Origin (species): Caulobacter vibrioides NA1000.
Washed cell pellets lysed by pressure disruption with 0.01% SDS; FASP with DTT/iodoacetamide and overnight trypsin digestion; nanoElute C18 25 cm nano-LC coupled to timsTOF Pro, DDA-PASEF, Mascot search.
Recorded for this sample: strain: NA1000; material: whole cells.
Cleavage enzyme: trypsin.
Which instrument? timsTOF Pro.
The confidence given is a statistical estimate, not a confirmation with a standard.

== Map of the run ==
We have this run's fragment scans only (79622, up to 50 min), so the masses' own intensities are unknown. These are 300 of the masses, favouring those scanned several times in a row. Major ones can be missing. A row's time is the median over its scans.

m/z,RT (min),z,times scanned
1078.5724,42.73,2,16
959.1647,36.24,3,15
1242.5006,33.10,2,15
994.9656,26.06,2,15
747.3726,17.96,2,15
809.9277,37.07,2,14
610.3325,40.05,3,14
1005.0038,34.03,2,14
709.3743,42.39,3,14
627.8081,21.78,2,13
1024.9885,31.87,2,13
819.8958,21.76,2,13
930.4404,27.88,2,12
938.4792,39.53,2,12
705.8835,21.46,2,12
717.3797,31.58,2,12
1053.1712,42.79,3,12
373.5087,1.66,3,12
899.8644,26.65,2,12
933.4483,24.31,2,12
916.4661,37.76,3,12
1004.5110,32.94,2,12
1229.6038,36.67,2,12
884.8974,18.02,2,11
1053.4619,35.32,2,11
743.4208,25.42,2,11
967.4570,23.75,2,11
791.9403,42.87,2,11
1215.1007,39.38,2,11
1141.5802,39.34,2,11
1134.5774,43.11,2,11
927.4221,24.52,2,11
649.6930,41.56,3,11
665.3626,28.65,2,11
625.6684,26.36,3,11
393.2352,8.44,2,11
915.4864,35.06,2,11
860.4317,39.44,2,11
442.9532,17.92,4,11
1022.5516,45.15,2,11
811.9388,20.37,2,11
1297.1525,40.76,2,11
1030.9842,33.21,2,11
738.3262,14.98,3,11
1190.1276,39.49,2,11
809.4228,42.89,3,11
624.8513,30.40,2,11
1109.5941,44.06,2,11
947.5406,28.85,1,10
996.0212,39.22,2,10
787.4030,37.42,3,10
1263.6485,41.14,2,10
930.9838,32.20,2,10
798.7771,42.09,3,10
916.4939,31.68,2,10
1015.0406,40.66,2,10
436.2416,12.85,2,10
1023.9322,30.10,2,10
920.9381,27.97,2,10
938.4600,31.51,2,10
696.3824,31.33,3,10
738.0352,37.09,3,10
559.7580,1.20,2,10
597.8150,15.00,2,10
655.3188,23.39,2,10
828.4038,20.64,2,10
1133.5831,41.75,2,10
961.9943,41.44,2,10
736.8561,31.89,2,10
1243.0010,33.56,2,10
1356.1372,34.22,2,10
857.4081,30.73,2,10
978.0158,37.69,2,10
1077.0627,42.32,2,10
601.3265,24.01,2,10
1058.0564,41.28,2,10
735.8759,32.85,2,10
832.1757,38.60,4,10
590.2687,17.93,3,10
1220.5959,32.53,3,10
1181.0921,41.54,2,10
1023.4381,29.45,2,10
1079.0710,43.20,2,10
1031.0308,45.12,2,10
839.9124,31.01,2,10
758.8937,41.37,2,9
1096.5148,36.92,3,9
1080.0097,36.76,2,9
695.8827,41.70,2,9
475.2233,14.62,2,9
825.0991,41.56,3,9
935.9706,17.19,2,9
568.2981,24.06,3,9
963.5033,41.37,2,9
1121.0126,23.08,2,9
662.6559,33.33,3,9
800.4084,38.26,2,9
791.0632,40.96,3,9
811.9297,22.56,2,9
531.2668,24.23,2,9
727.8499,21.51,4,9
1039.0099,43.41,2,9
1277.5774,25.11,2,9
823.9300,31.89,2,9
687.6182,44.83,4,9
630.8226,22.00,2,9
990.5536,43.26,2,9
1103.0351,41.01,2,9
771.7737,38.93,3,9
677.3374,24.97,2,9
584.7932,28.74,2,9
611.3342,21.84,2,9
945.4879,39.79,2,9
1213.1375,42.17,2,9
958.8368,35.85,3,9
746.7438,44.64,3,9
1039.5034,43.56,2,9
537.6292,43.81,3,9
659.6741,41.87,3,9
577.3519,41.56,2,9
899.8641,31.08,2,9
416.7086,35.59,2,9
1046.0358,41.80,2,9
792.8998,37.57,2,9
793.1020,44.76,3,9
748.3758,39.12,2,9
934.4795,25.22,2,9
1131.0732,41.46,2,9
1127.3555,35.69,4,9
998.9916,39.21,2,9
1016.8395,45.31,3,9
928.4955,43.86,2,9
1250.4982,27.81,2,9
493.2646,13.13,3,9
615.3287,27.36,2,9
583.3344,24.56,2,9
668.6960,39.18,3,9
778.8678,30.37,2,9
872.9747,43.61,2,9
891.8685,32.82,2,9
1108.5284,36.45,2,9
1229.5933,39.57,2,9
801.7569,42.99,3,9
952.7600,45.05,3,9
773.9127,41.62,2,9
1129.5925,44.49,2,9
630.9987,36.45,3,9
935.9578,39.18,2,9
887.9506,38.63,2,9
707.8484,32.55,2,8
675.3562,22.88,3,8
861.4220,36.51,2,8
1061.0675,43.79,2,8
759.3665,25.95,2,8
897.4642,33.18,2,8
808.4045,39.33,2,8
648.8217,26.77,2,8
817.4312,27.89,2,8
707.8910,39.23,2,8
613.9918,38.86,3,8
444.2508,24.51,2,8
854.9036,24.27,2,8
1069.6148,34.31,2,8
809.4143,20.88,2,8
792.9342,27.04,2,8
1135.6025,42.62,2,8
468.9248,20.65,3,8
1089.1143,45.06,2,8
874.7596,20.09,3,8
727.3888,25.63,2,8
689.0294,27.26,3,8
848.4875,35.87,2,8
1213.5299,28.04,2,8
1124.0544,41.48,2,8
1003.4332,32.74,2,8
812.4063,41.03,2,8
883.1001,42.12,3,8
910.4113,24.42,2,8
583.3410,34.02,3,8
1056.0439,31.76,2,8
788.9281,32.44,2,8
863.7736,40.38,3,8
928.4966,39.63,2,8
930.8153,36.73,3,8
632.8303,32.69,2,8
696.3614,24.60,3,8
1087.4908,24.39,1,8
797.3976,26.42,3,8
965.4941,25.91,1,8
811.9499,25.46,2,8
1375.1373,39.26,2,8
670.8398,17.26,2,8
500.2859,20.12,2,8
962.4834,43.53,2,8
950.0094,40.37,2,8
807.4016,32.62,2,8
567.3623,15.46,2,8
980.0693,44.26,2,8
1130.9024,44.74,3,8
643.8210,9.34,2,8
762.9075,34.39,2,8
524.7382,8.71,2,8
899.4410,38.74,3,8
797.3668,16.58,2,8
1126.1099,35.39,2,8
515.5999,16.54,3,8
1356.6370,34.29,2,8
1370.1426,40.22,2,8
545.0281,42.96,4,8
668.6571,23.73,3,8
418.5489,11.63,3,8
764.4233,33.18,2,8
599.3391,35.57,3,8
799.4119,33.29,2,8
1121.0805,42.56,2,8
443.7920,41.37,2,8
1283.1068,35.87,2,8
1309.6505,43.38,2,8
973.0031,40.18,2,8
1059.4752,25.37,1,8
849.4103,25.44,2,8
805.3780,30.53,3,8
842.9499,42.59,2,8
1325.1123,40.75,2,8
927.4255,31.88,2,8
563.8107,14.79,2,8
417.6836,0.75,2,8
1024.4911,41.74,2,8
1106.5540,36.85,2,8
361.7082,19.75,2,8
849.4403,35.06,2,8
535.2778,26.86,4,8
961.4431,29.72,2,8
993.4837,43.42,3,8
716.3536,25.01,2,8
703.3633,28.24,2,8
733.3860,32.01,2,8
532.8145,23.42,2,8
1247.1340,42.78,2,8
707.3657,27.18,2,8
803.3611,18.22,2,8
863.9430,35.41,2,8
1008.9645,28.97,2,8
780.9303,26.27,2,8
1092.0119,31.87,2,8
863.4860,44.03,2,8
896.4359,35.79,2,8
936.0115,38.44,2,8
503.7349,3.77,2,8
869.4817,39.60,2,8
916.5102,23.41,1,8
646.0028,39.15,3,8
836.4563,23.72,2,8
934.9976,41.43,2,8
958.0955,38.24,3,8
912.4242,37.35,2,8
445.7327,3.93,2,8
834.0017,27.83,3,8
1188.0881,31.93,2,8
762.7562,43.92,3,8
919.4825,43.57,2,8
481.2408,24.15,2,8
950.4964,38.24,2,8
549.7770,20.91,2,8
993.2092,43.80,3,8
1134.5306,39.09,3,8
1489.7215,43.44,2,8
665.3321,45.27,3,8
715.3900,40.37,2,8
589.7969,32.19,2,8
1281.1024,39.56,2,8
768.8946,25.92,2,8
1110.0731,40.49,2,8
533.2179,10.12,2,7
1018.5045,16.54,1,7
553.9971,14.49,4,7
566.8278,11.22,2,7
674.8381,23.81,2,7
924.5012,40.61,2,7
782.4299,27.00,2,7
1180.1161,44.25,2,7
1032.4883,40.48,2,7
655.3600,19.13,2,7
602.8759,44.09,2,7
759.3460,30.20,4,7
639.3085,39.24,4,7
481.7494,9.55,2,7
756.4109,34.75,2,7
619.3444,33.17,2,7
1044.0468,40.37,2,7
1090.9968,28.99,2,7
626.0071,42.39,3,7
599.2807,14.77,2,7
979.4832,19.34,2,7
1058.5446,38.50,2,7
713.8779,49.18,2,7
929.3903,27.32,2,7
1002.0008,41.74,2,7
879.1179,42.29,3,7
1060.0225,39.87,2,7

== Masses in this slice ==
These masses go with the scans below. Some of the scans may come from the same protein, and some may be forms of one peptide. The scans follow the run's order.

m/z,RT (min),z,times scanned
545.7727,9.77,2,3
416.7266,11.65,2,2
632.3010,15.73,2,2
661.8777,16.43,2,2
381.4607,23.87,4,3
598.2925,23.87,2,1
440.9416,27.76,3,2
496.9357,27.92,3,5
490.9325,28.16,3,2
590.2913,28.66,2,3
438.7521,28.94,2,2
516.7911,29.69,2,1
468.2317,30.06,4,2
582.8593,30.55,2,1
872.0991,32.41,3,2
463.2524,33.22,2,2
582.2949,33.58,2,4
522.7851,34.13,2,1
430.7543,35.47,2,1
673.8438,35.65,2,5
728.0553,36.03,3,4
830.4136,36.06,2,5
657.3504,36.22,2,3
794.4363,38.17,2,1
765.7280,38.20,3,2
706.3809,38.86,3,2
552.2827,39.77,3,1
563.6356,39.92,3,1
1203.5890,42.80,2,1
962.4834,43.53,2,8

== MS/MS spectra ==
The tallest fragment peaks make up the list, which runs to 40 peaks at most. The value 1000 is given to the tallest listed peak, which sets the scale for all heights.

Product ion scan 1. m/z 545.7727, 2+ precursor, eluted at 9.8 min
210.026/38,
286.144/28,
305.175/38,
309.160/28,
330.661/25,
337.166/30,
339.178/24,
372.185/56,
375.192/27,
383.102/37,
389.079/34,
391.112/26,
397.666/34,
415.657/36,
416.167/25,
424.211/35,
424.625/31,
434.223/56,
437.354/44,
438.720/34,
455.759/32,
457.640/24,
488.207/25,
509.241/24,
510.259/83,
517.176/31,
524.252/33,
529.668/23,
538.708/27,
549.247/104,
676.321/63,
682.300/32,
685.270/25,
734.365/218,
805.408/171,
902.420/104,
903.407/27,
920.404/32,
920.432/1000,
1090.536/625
Proposed peptide: AVN[+0.9840]AGKDESAK
Estimated confidence: high
Close rivals: none in contention
Fragment assignments: 920.43 y(9) | 1090.54 prec | 734.37 y(7) | 805.41 y(8) | 902.42 y(9)-H2O | 549.25 y(5) | 510.26 y(10)^2 | 434.22 y(4) | 286.14 b(3) | 903.41 y(9)-NH3 | 330.66 y(6)-NH3^2 | 339.18 y(6)^2

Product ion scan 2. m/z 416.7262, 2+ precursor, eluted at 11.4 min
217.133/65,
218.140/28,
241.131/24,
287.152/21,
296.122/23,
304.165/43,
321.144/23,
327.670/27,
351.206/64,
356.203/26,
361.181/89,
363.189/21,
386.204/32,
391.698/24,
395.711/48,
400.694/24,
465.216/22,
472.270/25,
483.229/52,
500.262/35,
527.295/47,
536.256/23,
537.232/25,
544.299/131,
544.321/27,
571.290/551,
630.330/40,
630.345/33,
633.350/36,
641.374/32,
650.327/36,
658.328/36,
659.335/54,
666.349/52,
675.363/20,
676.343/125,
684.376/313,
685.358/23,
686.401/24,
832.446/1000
Proposed peptide: MLARGER
Estimated confidence: fairly high
Close rivals: none in contention
Fragment assignments: 832.45 prec | 571.29 y(5)-NH3 | 684.38 y(6)-NH3 | 361.18 y(3) | 217.13 a(2) | 351.21 y(6)^2 | 304.17 y(2) | 658.33 b(6) | 500.26 y(4)-NH3 | 472.27 b(4)

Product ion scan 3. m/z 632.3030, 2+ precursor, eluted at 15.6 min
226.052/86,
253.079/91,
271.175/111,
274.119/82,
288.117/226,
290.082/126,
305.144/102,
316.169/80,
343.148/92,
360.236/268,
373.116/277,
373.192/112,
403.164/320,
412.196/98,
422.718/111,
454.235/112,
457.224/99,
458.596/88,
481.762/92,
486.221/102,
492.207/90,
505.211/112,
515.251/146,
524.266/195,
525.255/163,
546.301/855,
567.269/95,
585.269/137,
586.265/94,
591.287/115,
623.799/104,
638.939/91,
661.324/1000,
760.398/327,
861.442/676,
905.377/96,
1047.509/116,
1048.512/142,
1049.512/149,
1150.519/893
Proposed peptide: LCGETVDADGKR
Estimated confidence: high
Close rivals: none in contention
Fragment assignments: 661.32 y(6) | 1150.52 y(11) | 546.30 y(5) | 861.44 y(8) | 760.40 y(7) | 403.16 b(4) | 360.24 y(3) | 288.12 int. GET | 1049.51 y(10) iso2 | 515.25 y(10)-H2O^2 | 1048.51 y(10) iso1 | 585.27 b(6)-H2O | 290.08 int. CGE | 1047.51 y(10) | 422.72 y(8)-NH3^2 | 623.80 prec-NH3^2 | 274.12 b(3)

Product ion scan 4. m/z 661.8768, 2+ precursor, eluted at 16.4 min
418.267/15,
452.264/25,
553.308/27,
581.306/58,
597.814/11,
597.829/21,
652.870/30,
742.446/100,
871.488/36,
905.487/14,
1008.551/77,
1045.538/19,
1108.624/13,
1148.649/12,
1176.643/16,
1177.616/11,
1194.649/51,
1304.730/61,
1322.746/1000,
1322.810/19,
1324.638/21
Proposed peptide: KSVHEPVQTGLK
Estimated confidence: high
Close rivals: none in contention
Fragment assignments: 1322.75 prec | 742.45 y(7) | 1008.55 y(9) | 581.31 b(5) | 1194.65 y(11) | 871.49 y(8) | 652.87 prec-H2O^2 | 553.31 a(5) | 452.26 b(4) | 597.83 y(11)^2 | 1045.54 b(10)-H2O | 1176.64 b(11) | 418.27 y(4) | 905.49 b(8) | 1148.65 a(11) | 1177.62 y(11)-NH3

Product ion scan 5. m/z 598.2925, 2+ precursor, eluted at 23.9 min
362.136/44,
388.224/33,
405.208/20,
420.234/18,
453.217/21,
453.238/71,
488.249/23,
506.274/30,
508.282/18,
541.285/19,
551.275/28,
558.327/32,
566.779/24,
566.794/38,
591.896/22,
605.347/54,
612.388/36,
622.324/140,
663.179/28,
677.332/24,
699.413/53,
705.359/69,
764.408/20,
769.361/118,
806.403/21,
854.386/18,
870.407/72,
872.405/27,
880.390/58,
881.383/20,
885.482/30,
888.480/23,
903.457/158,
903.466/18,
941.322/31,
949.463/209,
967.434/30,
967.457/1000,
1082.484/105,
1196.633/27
Proposed peptide: LDPTM[+15.9949]AVM[+15.9949]TGK
Estimated confidence: high
Close rivals: none in contention
Fragment assignments: 967.46 y(9) | 949.46 y(9)-H2O | 622.32 y(6) | 769.36 y(7) | 1082.48 y(10) | 870.41 y(8) | 705.36 y(7)-CH4SO | 558.33 y(6)-CH4SO | 903.47 y(9)-CH4SO

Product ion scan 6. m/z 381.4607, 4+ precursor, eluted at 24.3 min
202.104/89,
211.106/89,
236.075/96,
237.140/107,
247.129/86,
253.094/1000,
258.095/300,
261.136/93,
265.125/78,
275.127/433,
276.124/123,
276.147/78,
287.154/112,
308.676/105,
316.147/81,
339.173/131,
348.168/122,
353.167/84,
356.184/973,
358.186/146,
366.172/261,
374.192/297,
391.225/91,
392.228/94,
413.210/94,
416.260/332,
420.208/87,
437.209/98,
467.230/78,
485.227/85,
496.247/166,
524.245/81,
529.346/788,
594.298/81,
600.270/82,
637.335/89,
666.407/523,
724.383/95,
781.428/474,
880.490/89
Proposed peptide: HHVPATVDHIIQR
Estimated confidence: high
Close rivals: none in contention
Fragment assignments: 253.09 int. DH | 356.18 b(3)-H2O | 529.35 y(4) | 666.41 y(5) | 781.43 y(6) | 275.13 b(2) | 416.26 y(3) | 374.19 b(3) | 724.38 b(7)-H2O | 391.23 y(6)^2 | 880.49 y(7) | 420.21 b(8)-H2O^2 | 247.13 a(2)

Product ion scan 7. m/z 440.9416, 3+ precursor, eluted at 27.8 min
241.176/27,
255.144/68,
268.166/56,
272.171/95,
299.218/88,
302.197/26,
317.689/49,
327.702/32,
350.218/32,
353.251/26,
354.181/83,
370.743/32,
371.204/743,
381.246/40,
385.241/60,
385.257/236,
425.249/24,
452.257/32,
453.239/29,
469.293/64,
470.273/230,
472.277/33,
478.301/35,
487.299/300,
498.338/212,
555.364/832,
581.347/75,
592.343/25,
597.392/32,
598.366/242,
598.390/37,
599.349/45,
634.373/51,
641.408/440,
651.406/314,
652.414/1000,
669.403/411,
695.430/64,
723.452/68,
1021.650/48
Proposed peptide: RVDVKAPGIIPR
Estimated confidence: high
Close rivals: none in contention
Fragment assignments: 652.41 y(6) | 555.36 y(5) | 371.20 b(3) | 641.41 a(6) | 669.40 b(6) | 598.37 b(5) | 385.26 y(3) | 470.27 b(4) | 498.34 y(4) | 272.17 y(2) | 354.18 b(3)-NH3 | 581.35 b(5)-NH3 | 723.45 y(7) | 255.14 y(2)-NH3 | 268.17 int. PGI | 478.30 int. PGIIP | 452.26 b(4)-H2O

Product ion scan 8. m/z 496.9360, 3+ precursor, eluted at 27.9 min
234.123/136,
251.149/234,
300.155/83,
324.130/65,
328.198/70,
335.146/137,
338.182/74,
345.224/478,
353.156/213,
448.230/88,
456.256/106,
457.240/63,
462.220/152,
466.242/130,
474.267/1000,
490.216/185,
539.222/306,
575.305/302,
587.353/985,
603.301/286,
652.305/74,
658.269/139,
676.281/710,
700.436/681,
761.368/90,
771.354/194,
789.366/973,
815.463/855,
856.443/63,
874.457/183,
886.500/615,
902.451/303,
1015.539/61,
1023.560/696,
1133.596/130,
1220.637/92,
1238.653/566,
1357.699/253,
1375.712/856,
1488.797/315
Proposed peptide: LHSQHADLLEGIR
Estimated confidence: high
Close rivals: none in contention
Fragment assignments: 474.27 y(4) | 587.35 y(5) | 789.37 b(7) | 1375.71 y(12) | 815.46 y(7) | 1023.56 y(9) | 700.44 y(6) | 886.50 y(8) | 1238.65 y(11) | 345.22 y(3) | 1488.80 prec | 902.45 b(8) | 575.31 a(5) | 603.30 b(5) | 1357.70 y(12)-H2O | 251.15 b(2) | 353.16 int. HSQ | 771.35 b(7)-H2O | 490.22 int. HSQH | 874.46 a(8) | 335.15 int. HSQ-H2O | 466.24 b(4) | 456.26 y(4)-H2O | 1220.64 y(11)-H2O | 761.37 a(7) | 448.23 b(4)-H2O | 300.16 int. ADL | 338.18 b(3) | 328.20 y(3)-NH3 | 324.13 int. HAD | 457.24 y(4)-NH3 | 1015.54 b(9)

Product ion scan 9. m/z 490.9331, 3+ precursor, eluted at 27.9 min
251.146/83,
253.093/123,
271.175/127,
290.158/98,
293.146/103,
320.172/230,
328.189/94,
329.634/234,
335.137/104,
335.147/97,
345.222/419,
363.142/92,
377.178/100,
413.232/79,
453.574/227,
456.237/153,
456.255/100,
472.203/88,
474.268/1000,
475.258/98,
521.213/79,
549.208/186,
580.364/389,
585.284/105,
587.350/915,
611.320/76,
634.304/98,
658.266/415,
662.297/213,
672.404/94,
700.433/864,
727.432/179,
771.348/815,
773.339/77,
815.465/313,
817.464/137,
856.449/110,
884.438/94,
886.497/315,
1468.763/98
Against scan 8, this peptide measures about 18.01 Da lighter. Recurring here: that scan's b(2), y(3), y(4), y(5), y(6), y(7) and y(8). Shifted by that mass: scan 8's b(3) to 320.17, b(5) to 585.28, b(7) to 771.35, b(8) to 884.44.
Proposed peptide: LHS[-18.0106]QHADLLEGIR
Estimated confidence: fairly high
Close rivals: none in contention
Fragment assignments: 474.27 y(4) | 587.35 y(5) | 700.43 y(6) | 771.35 b(7) | 345.22 y(3) | 886.50 y(8) | 815.47 y(7) | 320.17 b(3) | 271.18 y(2)-NH3 | 585.28 b(5) | 293.15 b(5)^2 | 377.18 b(7)-H2O^2 | 456.26 y(4)-H2O | 335.15 int. HS[-18.0106]Q | 884.44 b(8) | 472.20 int. HS[-18.0106]QH | 251.15 b(2)

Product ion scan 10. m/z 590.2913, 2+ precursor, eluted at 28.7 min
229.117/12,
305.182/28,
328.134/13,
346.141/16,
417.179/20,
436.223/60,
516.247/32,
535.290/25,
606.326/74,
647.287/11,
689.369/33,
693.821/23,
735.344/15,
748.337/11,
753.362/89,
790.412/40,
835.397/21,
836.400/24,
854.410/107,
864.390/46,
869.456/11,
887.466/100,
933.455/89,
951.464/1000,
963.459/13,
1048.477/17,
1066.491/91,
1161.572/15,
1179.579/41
Relative to scan 5, this peptide measures about 16.00 Da lighter. Moved by the same mass: scan 5's y(6) to 606.33, y(7) to 753.36, y(8) to 854.41, y(9) to 951.46, y(10) to 1066.49.
Proposed peptide: LDPTM[+15.9949]AVMTGK
Estimated confidence: high
Close rivals: none in contention
Fragment assignments: 951.46 y(9) | 854.41 y(8) | 887.47 y(9)-CH4SO | 1066.49 y(10) | 753.36 y(7) | 933.46 y(9)-H2O | 606.33 y(6) | 436.22 y(4) | 1179.58 prec | 790.41 y(8)-CH4SO | 689.37 y(7)-CH4SO | 516.25 int. PTM[+15.9949]AV | 305.18 y(3) | 535.29 y(5) | 836.40 y(8)-H2O | 417.18 int. PTM[+15.9949]A | 1048.48 y(10)-H2O | 346.14 int. PTM[+15.9949] | 328.13 int. PTM[+15.9949]-H2O | 229.12 b(2) | 647.29 int. PTM[+15.9949]AVM

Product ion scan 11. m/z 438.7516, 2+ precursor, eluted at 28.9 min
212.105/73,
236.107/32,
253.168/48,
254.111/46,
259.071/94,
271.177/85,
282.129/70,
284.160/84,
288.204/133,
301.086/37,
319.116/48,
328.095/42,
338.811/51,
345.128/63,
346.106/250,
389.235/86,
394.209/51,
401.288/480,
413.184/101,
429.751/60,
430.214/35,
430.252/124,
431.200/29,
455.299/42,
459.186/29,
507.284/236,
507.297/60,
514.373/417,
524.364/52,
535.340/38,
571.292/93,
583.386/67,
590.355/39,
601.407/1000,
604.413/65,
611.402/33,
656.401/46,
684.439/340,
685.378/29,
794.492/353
Proposed peptide: QM[+15.9949]SLLLR
Estimated confidence: high
Close rivals: none in contention
Fragment assignments: 601.41 y(5) | 401.29 y(3) | 514.37 y(4) | 684.44 y(6)-CH4SO | 346.11 b(3)-NH3 | 288.20 y(2) | 259.07 b(2)-NH3 | 571.29 b(5)-H2O | 271.18 y(2)-NH3 | 583.39 y(5)-H2O | 345.13 b(3)-H2O | 429.75 prec-H2O^2 | 459.19 b(4)-NH3

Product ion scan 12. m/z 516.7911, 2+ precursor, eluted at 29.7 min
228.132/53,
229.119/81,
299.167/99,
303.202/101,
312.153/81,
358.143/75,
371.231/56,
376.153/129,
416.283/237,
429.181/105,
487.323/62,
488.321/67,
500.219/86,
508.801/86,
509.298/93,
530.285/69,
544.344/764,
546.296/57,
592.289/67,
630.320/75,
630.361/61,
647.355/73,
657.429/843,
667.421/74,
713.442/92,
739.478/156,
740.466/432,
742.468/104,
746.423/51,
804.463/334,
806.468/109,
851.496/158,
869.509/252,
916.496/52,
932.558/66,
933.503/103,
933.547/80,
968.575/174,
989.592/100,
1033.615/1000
Proposed peptide: VEM[+15.9949]LGAIGVK
Estimated confidence: high
Close rivals: none in contention
Fragment assignments: 657.43 y(7) | 544.34 y(6) | 740.47 y(8)-CH4SO | 804.46 y(8) | 869.51 y(9)-CH4SO | 416.28 y(4) | 376.15 b(3) | 933.50 y(9) | 303.20 y(3) | 312.15 b(3)-CH4SO | 229.12 b(2) | 358.14 b(3)-H2O | 487.32 y(5)

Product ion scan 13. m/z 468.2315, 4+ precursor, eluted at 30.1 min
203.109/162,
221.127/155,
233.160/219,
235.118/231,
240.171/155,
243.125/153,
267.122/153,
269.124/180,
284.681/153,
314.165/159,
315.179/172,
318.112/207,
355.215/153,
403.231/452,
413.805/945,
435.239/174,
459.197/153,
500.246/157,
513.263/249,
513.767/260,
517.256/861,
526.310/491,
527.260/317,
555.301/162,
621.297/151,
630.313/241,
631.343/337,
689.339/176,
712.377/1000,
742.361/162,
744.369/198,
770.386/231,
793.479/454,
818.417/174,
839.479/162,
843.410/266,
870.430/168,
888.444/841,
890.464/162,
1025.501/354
Proposed peptide: DAPVDLPHHAGELDVER
Estimated confidence: fairly high
Close rivals: none in contention
Fragment assignments: 888.44 y(8) | 403.23 y(3) | 1025.50 y(9) | 631.34 y(5) | 527.26 b(10)^2 | 630.31 y(11)^2 | 744.37 y(13)^2 | 870.43 y(8)-H2O | 500.25 y(4)-H2O

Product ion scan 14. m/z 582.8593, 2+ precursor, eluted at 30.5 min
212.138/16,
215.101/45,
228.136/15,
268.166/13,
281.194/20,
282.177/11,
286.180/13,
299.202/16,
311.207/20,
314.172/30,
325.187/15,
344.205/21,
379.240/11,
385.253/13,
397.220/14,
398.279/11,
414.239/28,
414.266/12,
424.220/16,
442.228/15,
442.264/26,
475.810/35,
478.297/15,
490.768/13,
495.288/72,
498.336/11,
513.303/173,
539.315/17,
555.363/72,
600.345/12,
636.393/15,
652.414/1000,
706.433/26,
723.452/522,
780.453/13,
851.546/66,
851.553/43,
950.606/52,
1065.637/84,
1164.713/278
Against scan 7, this peptide measures about 156.10 Da lighter. The peaks in common include scan 7's y(3), y(4), y(5), y(6) and y(7). Shifted by that mass: scan 7's b(3) to 215.10 (b(2) here), b(4) to 314.17 (b(3) here), b(5) to 442.26 (b(4) here), b(6) to 513.30 (b(5) here).
Proposed peptide: VDVKAPGIIPR
Estimated confidence: high
Close rivals: none in contention
Fragment assignments: 652.41 y(6) | 723.45 y(7) | 1164.71 prec | 513.30 b(5) | 1065.64 y(10) | 495.29 b(5)-H2O | 555.36 y(5) | 851.55 y(8) | 950.61 y(9) | 215.10 b(2) | 475.81 y(9)^2 | 314.17 b(3) | 442.26 b(4) | 706.43 y(7)-NH3 | 325.19 b(7)-H2O^2 | 780.45 b(8) | 286.18 a(3) | 268.17 int. PGI | 385.25 y(3) | 498.34 y(4)

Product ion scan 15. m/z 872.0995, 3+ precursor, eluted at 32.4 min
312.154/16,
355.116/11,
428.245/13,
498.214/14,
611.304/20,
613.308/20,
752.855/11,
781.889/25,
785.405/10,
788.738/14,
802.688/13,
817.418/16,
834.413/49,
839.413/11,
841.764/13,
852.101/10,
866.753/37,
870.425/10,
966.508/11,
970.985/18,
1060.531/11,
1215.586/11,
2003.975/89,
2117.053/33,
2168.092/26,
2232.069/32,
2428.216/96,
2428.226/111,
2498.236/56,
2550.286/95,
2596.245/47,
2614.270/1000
Proposed peptide: DAPVDLPHHAGELDVEREM[+15.9949]AGLAR
Estimated confidence: low
Close rivals: none in contention
Fragment assignments: 2614.27 prec | 2428.22 y(22) | 2003.98 y(18) | 2117.05 y(19) | 2232.07 y(20) | 2168.09 y(20)-CH4SO | 611.30 b(6) | 498.21 b(5) | 839.41 b(16)-H2O^2

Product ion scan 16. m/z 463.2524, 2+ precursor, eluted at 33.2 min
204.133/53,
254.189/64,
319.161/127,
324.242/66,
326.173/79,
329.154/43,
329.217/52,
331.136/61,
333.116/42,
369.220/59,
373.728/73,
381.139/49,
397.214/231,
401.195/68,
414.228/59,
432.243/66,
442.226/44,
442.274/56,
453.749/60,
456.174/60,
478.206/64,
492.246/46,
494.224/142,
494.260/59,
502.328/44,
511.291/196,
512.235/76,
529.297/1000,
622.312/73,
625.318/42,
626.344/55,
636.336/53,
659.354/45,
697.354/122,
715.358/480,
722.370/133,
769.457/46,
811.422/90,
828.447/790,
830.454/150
Proposed peptide: PLGEPIDGK
Estimated confidence: high
Close rivals: none in contention
Fragment assignments: 529.30 y(5) | 828.45 y(8) | 715.36 y(7) | 511.29 y(5)-H2O | 722.37 b(7) | 319.16 y(3) | 697.35 y(7)-H2O | 811.42 y(8)-NH3 | 326.17 int. PID | 432.24 y(4) | 414.23 y(4)-H2O | 494.26 b(5) | 204.13 y(2)

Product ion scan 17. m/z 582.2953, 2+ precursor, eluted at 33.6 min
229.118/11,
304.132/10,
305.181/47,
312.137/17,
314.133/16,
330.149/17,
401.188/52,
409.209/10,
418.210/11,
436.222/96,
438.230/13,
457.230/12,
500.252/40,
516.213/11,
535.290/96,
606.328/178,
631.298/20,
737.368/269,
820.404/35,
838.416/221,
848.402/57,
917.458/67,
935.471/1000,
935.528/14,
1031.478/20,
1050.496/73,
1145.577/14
Compared with scan 10, the neutral mass is about 15.99 Da lighter. The peaks in common include scan 10's b(2), y(3), y(4), y(5) and y(6). Shifted by that mass: scan 10's y(7) to 737.37, y(8) to 838.42, y(9) to 935.47, y(10) to 1050.50.
Proposed peptide: LDPTMAVMTGK
Estimated confidence: high
Close rivals: none in contention
Fragment assignments: 935.47 y(9) | 737.37 y(7) | 838.42 y(8) | 606.33 y(6) | 436.22 y(4) | 535.29 y(5) | 1050.50 y(10) | 917.46 y(9)-H2O | 401.19 int. PTMA | 305.18 y(3) | 500.25 int. PTMAV | 820.40 y(8)-H2O | 631.30 int. PTMAVM | 312.14 int. PTM-H2O | 330.15 int. PTM | 314.13 int. DPT | 418.21 y(4)-H2O | 229.12 b(2) | 304.13 int. TMA | 409.21 b(4)-H2O

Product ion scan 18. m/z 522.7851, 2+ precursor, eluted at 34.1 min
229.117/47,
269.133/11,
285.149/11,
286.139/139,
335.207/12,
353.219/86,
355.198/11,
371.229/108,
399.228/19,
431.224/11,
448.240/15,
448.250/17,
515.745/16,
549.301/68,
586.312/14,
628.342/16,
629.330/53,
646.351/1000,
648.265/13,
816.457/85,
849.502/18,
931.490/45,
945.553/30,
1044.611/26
Proposed peptide: LDGIPTSSVR
Estimated confidence: high
Close rivals: none in contention
Fragment assignments: 646.35 y(6) | 286.14 b(3) | 371.23 a(4) | 816.46 y(8) | 549.30 y(5) | 629.33 y(6)-NH3 | 229.12 b(2) | 931.49 y(9) | 399.23 b(4) | 448.25 y(4) | 628.34 y(6)-H2O | 431.22 y(4)-NH3

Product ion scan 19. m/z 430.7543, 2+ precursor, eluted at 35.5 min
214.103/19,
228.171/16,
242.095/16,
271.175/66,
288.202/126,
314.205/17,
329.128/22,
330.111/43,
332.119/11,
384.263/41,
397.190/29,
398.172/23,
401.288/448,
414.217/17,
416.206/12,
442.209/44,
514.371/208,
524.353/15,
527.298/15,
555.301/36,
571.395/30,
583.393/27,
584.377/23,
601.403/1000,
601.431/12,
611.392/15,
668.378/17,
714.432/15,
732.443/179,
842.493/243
Compared with scan 11, this peptide measures about 15.99 Da lighter. Recurring here: scan 11's y(2), y(3), y(4) and y(5).
Proposed peptide: QMSLLLR
Estimated confidence: high
Close rivals: none in contention
Fragment assignments: 601.40 y(5) | 401.29 y(3) | 514.37 y(4) | 732.44 y(6) | 288.20 y(2) | 271.18 y(2)-NH3 | 442.21 b(4)-H2O | 330.11 b(3)-NH3 | 384.26 y(3)-NH3 | 555.30 b(5)-H2O | 583.39 y(5)-H2O | 584.38 y(5)-NH3 | 329.13 b(3)-H2O | 668.38 b(6)-H2O | 314.21 int. SLL | 242.10 b(2)-H2O | 714.43 y(6)-H2O

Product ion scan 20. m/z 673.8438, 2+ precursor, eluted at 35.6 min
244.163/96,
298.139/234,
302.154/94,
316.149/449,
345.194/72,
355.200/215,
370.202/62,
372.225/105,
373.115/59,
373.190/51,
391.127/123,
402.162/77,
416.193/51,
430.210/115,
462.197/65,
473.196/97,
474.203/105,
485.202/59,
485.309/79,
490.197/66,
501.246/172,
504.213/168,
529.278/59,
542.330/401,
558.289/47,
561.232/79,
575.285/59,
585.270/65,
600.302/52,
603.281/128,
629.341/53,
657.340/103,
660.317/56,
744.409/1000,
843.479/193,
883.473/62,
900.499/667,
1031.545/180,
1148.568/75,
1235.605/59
Proposed peptide: LSDMGVAMGLQPK
Estimated confidence: high
Close rivals: none in contention
Fragment assignments: 744.41 y(7) | 900.50 y(9) | 316.15 b(3) | 542.33 y(5) | 298.14 b(3)-H2O | 355.20 y(3)-NH3 | 843.48 y(8) | 1031.55 y(10) | 504.21 b(5) | 603.28 b(6) | 391.13 int. SDMG | 430.21 int. MGLQ | 372.23 y(3) | 244.16 y(2) | 302.15 int. VAM | 485.31 y(4) | 585.27 b(6)-H2O | 883.47 y(9)-NH3 | 575.29 a(6) | 373.19 int. AMGL

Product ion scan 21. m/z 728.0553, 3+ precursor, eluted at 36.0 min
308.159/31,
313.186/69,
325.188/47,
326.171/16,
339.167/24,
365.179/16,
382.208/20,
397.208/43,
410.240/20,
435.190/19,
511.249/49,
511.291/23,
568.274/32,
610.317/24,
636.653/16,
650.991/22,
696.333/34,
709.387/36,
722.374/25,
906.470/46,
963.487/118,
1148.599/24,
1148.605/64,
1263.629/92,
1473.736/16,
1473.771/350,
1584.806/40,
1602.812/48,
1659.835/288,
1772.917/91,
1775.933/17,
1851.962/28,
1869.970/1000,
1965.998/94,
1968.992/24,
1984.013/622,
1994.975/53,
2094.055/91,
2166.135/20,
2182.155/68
Proposed peptide: VVNPLGEPIDGKGPIQYTER
Estimated confidence: high
Close rivals: none in contention
Fragment assignments: 1869.97 y(17) | 1984.01 y(18) | 1473.77 y(13) | 1659.84 y(15) | 963.49 y(8) | 1966.00 y(18)-H2O | 1263.63 y(11) | 1772.92 y(16) | 313.19 b(3) | 2182.16 prec | 1148.61 y(10) | 1602.81 y(14) | 325.19 int. NPL | 906.47 y(7) | 397.21 int. PLGE | 1584.81 y(14)-H2O | 709.39 b(7) | 696.33 y(5) | 568.27 y(4) | 1851.96 y(17)-H2O | 722.37 prec-NH3^3 | 511.29 int. PIDGK | 382.21 int. NPLG | 410.24 b(4) | 326.17 int. PID

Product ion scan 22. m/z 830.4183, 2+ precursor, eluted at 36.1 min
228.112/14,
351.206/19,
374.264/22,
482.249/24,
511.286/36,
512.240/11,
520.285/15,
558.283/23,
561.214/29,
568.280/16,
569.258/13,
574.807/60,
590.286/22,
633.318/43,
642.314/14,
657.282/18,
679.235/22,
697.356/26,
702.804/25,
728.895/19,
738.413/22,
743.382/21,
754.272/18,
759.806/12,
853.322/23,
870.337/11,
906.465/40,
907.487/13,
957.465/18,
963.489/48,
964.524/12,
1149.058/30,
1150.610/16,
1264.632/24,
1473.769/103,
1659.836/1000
Relative to scan 21, the neutral mass is about 522.32 Da lighter. Recurring here: scan 21's y(4), y(7), y(8) and y(13).
Proposed peptide: GEPIDGKGPIQYTER
Estimated confidence: high
Close rivals: none in contention
Fragment assignments: 1659.84 prec | 1473.77 y(13) | 574.81 y(10)^2 | 963.49 y(8) | 906.47 y(7) | 697.36 b(7) | 482.25 y(8)^2 | 568.28 y(4) | 569.26 b(6) | 964.52 b(10) | 512.24 b(5)

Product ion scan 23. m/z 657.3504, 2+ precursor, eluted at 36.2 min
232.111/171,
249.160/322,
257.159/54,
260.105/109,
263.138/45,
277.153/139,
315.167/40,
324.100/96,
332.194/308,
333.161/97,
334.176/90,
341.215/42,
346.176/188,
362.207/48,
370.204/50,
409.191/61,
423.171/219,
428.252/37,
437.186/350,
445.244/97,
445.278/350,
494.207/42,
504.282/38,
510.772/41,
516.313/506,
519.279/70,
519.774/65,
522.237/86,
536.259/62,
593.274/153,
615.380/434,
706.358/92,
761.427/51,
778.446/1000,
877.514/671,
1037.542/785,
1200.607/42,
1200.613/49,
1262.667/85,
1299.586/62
Proposed peptide: LYC[+57.0215]VYVAIGQK
Estimated confidence: high
Close rivals: none in contention
Fragment assignments: 778.45 y(7) | 1037.54 y(9) | 877.51 y(8) | 516.31 y(5) | 615.38 y(6) | 437.19 b(3) | 445.28 y(4) | 249.16 a(2) | 332.19 y(3) | 423.17 int. YC[+57.0215]V | 232.11 int. C[+57.0215]V-CO | 277.15 b(2) | 260.11 int. C[+57.0215]V | 324.10 int. YC[+57.0215] | 334.18 int. YVA | 522.24 int. C[+57.0215]VYV | 519.28 y(9)^2 | 536.26 b(4) | 409.19 a(3) | 257.16 y(2)-H2O | 761.43 y(7)-NH3 | 362.21 int. VYV | 263.14 int. VY | 1200.61 y(10) | 315.17 y(3)-NH3 | 428.25 y(4)-NH3

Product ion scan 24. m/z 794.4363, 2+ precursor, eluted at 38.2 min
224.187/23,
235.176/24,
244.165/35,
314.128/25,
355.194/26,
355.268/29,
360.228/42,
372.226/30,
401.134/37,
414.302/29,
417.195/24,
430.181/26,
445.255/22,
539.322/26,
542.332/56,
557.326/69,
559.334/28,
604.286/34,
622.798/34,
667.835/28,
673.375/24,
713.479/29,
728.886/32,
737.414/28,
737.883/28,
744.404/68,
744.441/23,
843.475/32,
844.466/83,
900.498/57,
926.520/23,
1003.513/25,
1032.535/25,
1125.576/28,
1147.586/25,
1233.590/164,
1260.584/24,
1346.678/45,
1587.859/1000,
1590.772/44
Compared with scan 20, this peptide measures about 241.18 Da heavier. The peaks in common include that scan's y(2), y(3), y(5), y(7), y(8) and y(9). Shifted by that mass: that scan's b(3) to 557.33 (b(5) here), b(6) to 844.47 (b(8) here).
Proposed peptide: LKLSDMGVAMGLQPK
Estimated confidence: high
Close rivals: none in contention
Fragment assignments: 1587.86 prec | 1233.59 y(12) | 844.47 b(8) | 557.33 b(5) | 744.40 y(7) | 900.50 y(9) | 542.33 y(5) | 1346.68 y(13) | 244.17 y(2) | 843.48 y(8) | 728.89 y(14)-H2O^2 | 372.23 y(3) | 355.27 b(3) | 737.88 y(14)^2 | 355.19 y(3)-NH3 | 539.32 b(5)-H2O | 673.38 y(6)

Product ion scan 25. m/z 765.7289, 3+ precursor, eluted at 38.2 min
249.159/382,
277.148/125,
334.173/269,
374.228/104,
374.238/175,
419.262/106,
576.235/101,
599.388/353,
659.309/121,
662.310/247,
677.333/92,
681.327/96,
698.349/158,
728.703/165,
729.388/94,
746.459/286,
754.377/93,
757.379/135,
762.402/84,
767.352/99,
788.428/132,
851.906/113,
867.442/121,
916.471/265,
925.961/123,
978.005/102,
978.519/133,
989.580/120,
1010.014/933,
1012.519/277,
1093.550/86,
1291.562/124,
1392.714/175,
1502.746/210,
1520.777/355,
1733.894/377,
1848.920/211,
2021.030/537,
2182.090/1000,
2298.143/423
Proposed peptide: IYGLDNVQAGEM[+15.9949]LEFPKAGVK
Estimated confidence: high
Close rivals: none in contention
Fragment assignments: 2182.09 y(20) | 1010.01 y(19)^2 | 249.16 a(2) | 1733.89 y(16) | 1520.78 y(14) | 599.39 y(6) | 746.46 y(7) | 334.17 b(3) | 1848.92 y(17) | 1502.75 y(14)-H2O | 374.24 y(4) | 1392.71 y(13) | 757.38 b(7)-H2O | 659.31 b(6)-NH3 | 867.44 y(16)^2

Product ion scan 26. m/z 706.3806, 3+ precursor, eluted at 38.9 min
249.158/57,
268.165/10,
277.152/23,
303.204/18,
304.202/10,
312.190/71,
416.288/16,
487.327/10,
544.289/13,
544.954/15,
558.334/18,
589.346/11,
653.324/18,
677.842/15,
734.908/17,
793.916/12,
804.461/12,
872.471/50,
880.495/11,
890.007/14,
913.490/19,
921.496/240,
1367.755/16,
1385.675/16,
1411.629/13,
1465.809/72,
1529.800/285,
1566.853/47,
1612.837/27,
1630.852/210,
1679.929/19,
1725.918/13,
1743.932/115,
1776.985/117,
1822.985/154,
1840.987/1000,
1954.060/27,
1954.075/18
Relative to scan 12, this peptide measures about 1084.55 Da heavier. The peaks in common include scan 12's y(3), y(4), y(5) and y(8).
Proposed peptide: YLPLTPEDRVEM[+15.9949]LGAIGVK
Estimated confidence: high
Close rivals: none in contention
Fragment assignments: 1840.99 y(17) | 1529.80 y(14) | 1630.85 y(15) | 1822.99 y(17)-H2O | 1776.99 y(17)-CH4SO | 1743.93 y(16) | 1465.81 y(14)-CH4SO | 312.19 int. PLT | 249.16 a(2) | 872.47 y(16)^2 | 1566.85 y(15)-CH4SO | 1612.84 y(15)-H2O | 277.15 b(2) | 1679.93 y(16)-CH4SO | 303.20 y(3) | 1954.08 y(18) | 416.29 y(4) | 1725.92 y(16)-H2O | 804.46 y(8) | 487.33 y(5)

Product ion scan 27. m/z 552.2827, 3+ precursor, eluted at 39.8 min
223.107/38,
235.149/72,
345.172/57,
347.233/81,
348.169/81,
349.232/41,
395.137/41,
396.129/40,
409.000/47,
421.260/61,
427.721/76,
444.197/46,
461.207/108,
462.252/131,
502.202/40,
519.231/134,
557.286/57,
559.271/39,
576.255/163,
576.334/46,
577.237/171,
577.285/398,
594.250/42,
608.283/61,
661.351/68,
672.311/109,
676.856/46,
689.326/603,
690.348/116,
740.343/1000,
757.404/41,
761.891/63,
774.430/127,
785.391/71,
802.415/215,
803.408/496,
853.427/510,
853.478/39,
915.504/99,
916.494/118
Proposed peptide: D[-18.0106]NGLHGLIIYDDLSK
Estimated confidence: medium
Close rivals: none in contention
Fragment assignments: 740.34 y(6) | 689.33 b(7) | 853.43 y(7) | 577.29 y(5) | 802.42 b(8) | 576.26 b(6) | 519.23 b(5) | 462.25 y(4) | 774.43 a(8) | 672.31 b(7)-NH3 | 915.50 b(9) | 347.23 y(3) | 785.39 b(8)-NH3 | 345.17 b(7)^2 | 502.20 b(5)-NH3 | 559.27 y(5)-H2O

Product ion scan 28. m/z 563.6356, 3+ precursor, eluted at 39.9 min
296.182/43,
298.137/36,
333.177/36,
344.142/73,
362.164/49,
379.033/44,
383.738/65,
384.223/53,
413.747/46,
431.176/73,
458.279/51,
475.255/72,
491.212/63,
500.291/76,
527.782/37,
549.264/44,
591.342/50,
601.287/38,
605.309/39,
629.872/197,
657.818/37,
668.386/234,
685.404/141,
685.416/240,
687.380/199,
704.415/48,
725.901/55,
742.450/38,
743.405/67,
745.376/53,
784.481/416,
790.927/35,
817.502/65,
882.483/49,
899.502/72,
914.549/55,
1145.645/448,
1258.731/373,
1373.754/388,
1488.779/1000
Proposed peptide: SIDDLFVDVPVSARR
Estimated confidence: high
Close rivals: none in contention
Fragment assignments: 1488.78 y(13) | 1145.65 y(10) | 784.48 y(7) | 1373.75 y(12) | 1258.73 y(11) | 685.42 y(6) | 668.39 y(6)-NH3 | 687.38 y(12)^2 | 629.87 y(11)^2 | 431.18 b(4) | 475.26 int. DLFV | 899.50 y(8) | 383.74 y(7)-H2O^2 | 491.21 int. DDLF | 882.48 y(8)-NH3 | 298.14 b(3)-H2O

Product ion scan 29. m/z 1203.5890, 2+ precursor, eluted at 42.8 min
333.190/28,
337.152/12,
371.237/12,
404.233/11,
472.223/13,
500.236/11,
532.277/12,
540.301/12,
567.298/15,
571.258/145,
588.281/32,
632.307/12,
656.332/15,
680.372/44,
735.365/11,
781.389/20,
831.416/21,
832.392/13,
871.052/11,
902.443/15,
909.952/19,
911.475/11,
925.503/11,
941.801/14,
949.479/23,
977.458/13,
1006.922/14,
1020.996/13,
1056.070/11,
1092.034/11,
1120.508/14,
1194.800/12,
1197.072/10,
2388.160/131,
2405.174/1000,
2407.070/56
Proposed peptide: [-17.0265]-QPQYAPQSVEEQVC[+57.0215]VIYAGTR
Estimated confidence: fairly high
Close rivals: none in contention
Fragment assignments: 571.26 b(5) | 680.37 y(6) | 333.19 y(3) | 909.95 y(16)-NH3^2 | 567.30 y(5) | 337.15 b(3) | 404.23 y(4)

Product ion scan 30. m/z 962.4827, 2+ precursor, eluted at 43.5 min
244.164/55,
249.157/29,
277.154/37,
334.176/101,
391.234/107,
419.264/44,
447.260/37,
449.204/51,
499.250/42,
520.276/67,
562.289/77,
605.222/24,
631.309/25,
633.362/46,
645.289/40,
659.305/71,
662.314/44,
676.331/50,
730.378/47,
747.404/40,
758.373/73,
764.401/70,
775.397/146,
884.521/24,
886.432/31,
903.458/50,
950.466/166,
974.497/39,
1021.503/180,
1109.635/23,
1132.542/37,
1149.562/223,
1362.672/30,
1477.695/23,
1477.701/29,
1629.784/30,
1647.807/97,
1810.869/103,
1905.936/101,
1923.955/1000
Compared with scan 25, this peptide measures about 371.21 Da lighter. The peaks in common include scan 25's b(3). Shifted by that mass: that scan's y(13) to 1021.50 (y(9) here), y(14) to 1149.56 (y(10) here), y(16) to 1362.67 (y(12) here), y(17) to 1477.70 (y(13) here), y(20) to 1810.87 (y(16) here).
Proposed peptide: IYGLDNVQAGEMLEFPK
Estimated confidence: high
Close rivals: none in contention
Fragment assignments: 1923.96 prec | 1149.56 y(10) | 1021.50 y(9) | 950.47 y(8) | 775.40 b(7) | 391.23 y(3) | 1810.87 y(16) | 334.18 b(3) | 1647.81 y(15) | 562.29 b(5) | 758.37 b(7)-NH3 | 659.31 b(6)-NH3 | 764.40 y(6) | 520.28 y(4) | 244.16 y(2) | 449.20 int. YGLD | 903.46 b(8) | 676.33 b(6) | 633.36 y(5) | 419.26 a(4) | 747.40 a(7) | 974.50 b(9) | 447.26 b(4) | 277.15 b(2) | 1132.54 y(10)-NH3 | 886.43 b(8)-NH3 | 1362.67 y(12) | 1629.78 y(15)-H2O | 249.16 a(2) | 1477.70 y(13)

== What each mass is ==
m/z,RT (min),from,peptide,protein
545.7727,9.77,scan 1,AVN[+0.9840]AGKDESAK,atpA
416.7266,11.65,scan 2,MLARGER,atpA
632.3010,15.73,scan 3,LCGETVDADGKR,gcvPA
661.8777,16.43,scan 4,KSVHEPVQTGLK,atpA
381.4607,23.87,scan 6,HHVPATVDHIIQR,gcvPA
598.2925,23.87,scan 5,LDPTM[+15.9949]AVM[+15.9949]TGK,Nonspecific lipid-transfer protein (A0A0H3CBU0)
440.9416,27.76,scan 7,RVDVKAPGIIPR,atpA
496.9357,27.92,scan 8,LHSQHADLLEGIR,atpA
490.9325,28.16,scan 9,LHS[-18.0106]QHADLLEGIR,atpA
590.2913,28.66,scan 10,LDPTM[+15.9949]AVMTGK,Nonspecific lipid-transfer protein (A0A0H3CBU0)
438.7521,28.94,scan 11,QM[+15.9949]SLLLR,atpA
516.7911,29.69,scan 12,VEM[+15.9949]LGAIGVK,gcvPA
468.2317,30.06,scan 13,DAPVDLPHHAGELDVER,gcvPA
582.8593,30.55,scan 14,VDVKAPGIIPR,atpA
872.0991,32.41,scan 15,DAPVDLPHHAGELDVEREM[+15.9949]AGLAR (uncertain),"gcvPA, if the peptide is right"
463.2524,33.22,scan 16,PLGEPIDGK,atpA
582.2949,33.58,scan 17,LDPTMAVMTGK,Nonspecific lipid-transfer protein (A0A0H3CBU0)
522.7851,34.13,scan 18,LDGIPTSSVR,atpA
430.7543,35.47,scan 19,QMSLLLR,atpA
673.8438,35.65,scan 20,LSDMGVAMGLQPK,Nonspecific lipid-transfer protein (A0A0H3CBU0)
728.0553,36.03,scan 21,VVNPLGEPIDGKGPIQYTER,atpA
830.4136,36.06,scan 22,GEPIDGKGPIQYTER,atpA
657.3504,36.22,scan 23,LYC[+57.0215]VYVAIGQK,atpA
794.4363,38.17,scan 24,LKLSDMGVAMGLQPK,Nonspecific lipid-transfer protein (A0A0H3CBU0)
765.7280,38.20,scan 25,IYGLDNVQAGEM[+15.9949]LEFPKAGVK,atpA
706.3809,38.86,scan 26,YLPLTPEDRVEM[+15.9949]LGAIGVK,gcvPA
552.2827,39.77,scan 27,D[-18.0106]NGLHGLIIYDDLSK (uncertain),"atpA, if the peptide is right"
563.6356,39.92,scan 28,SIDDLFVDVPVSARR,gcvPA
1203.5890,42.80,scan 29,[-17.0265]-QPQYAPQSVEEQVC[+57.0215]VIYAGTR,a variant or close relative of atpA
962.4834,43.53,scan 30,IYGLDNVQAGEMLEFPK,atpA

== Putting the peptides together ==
- Scans 1, 2, 4, 7, 8, 9, 11, 14, 16, 18, 19, 21, 22, 23, 25, 29 and 30: 15 peptides of ATP synthase subunit alpha (atpA, B8H5I2) or of its close relatives. Scan 27 may belong here too.
- Scans 3, 6, 12, 13, 26 and 28: 6 peptides of Probable glycine dehydrogenase (decarboxylating) subunit 1 (gcvPA, B8H4V4). These scans cover residues 3-53, 79-91 and 292-303 of its 448 residues. Scan 15 may belong here too.
- Scans 5, 10, 17, 20 and 24: 3 peptides of Nonspecific lipid-transfer protein (CCNA_02337, A0A0H3CBU0). These scans cover residues 68-93 of its 102 residues.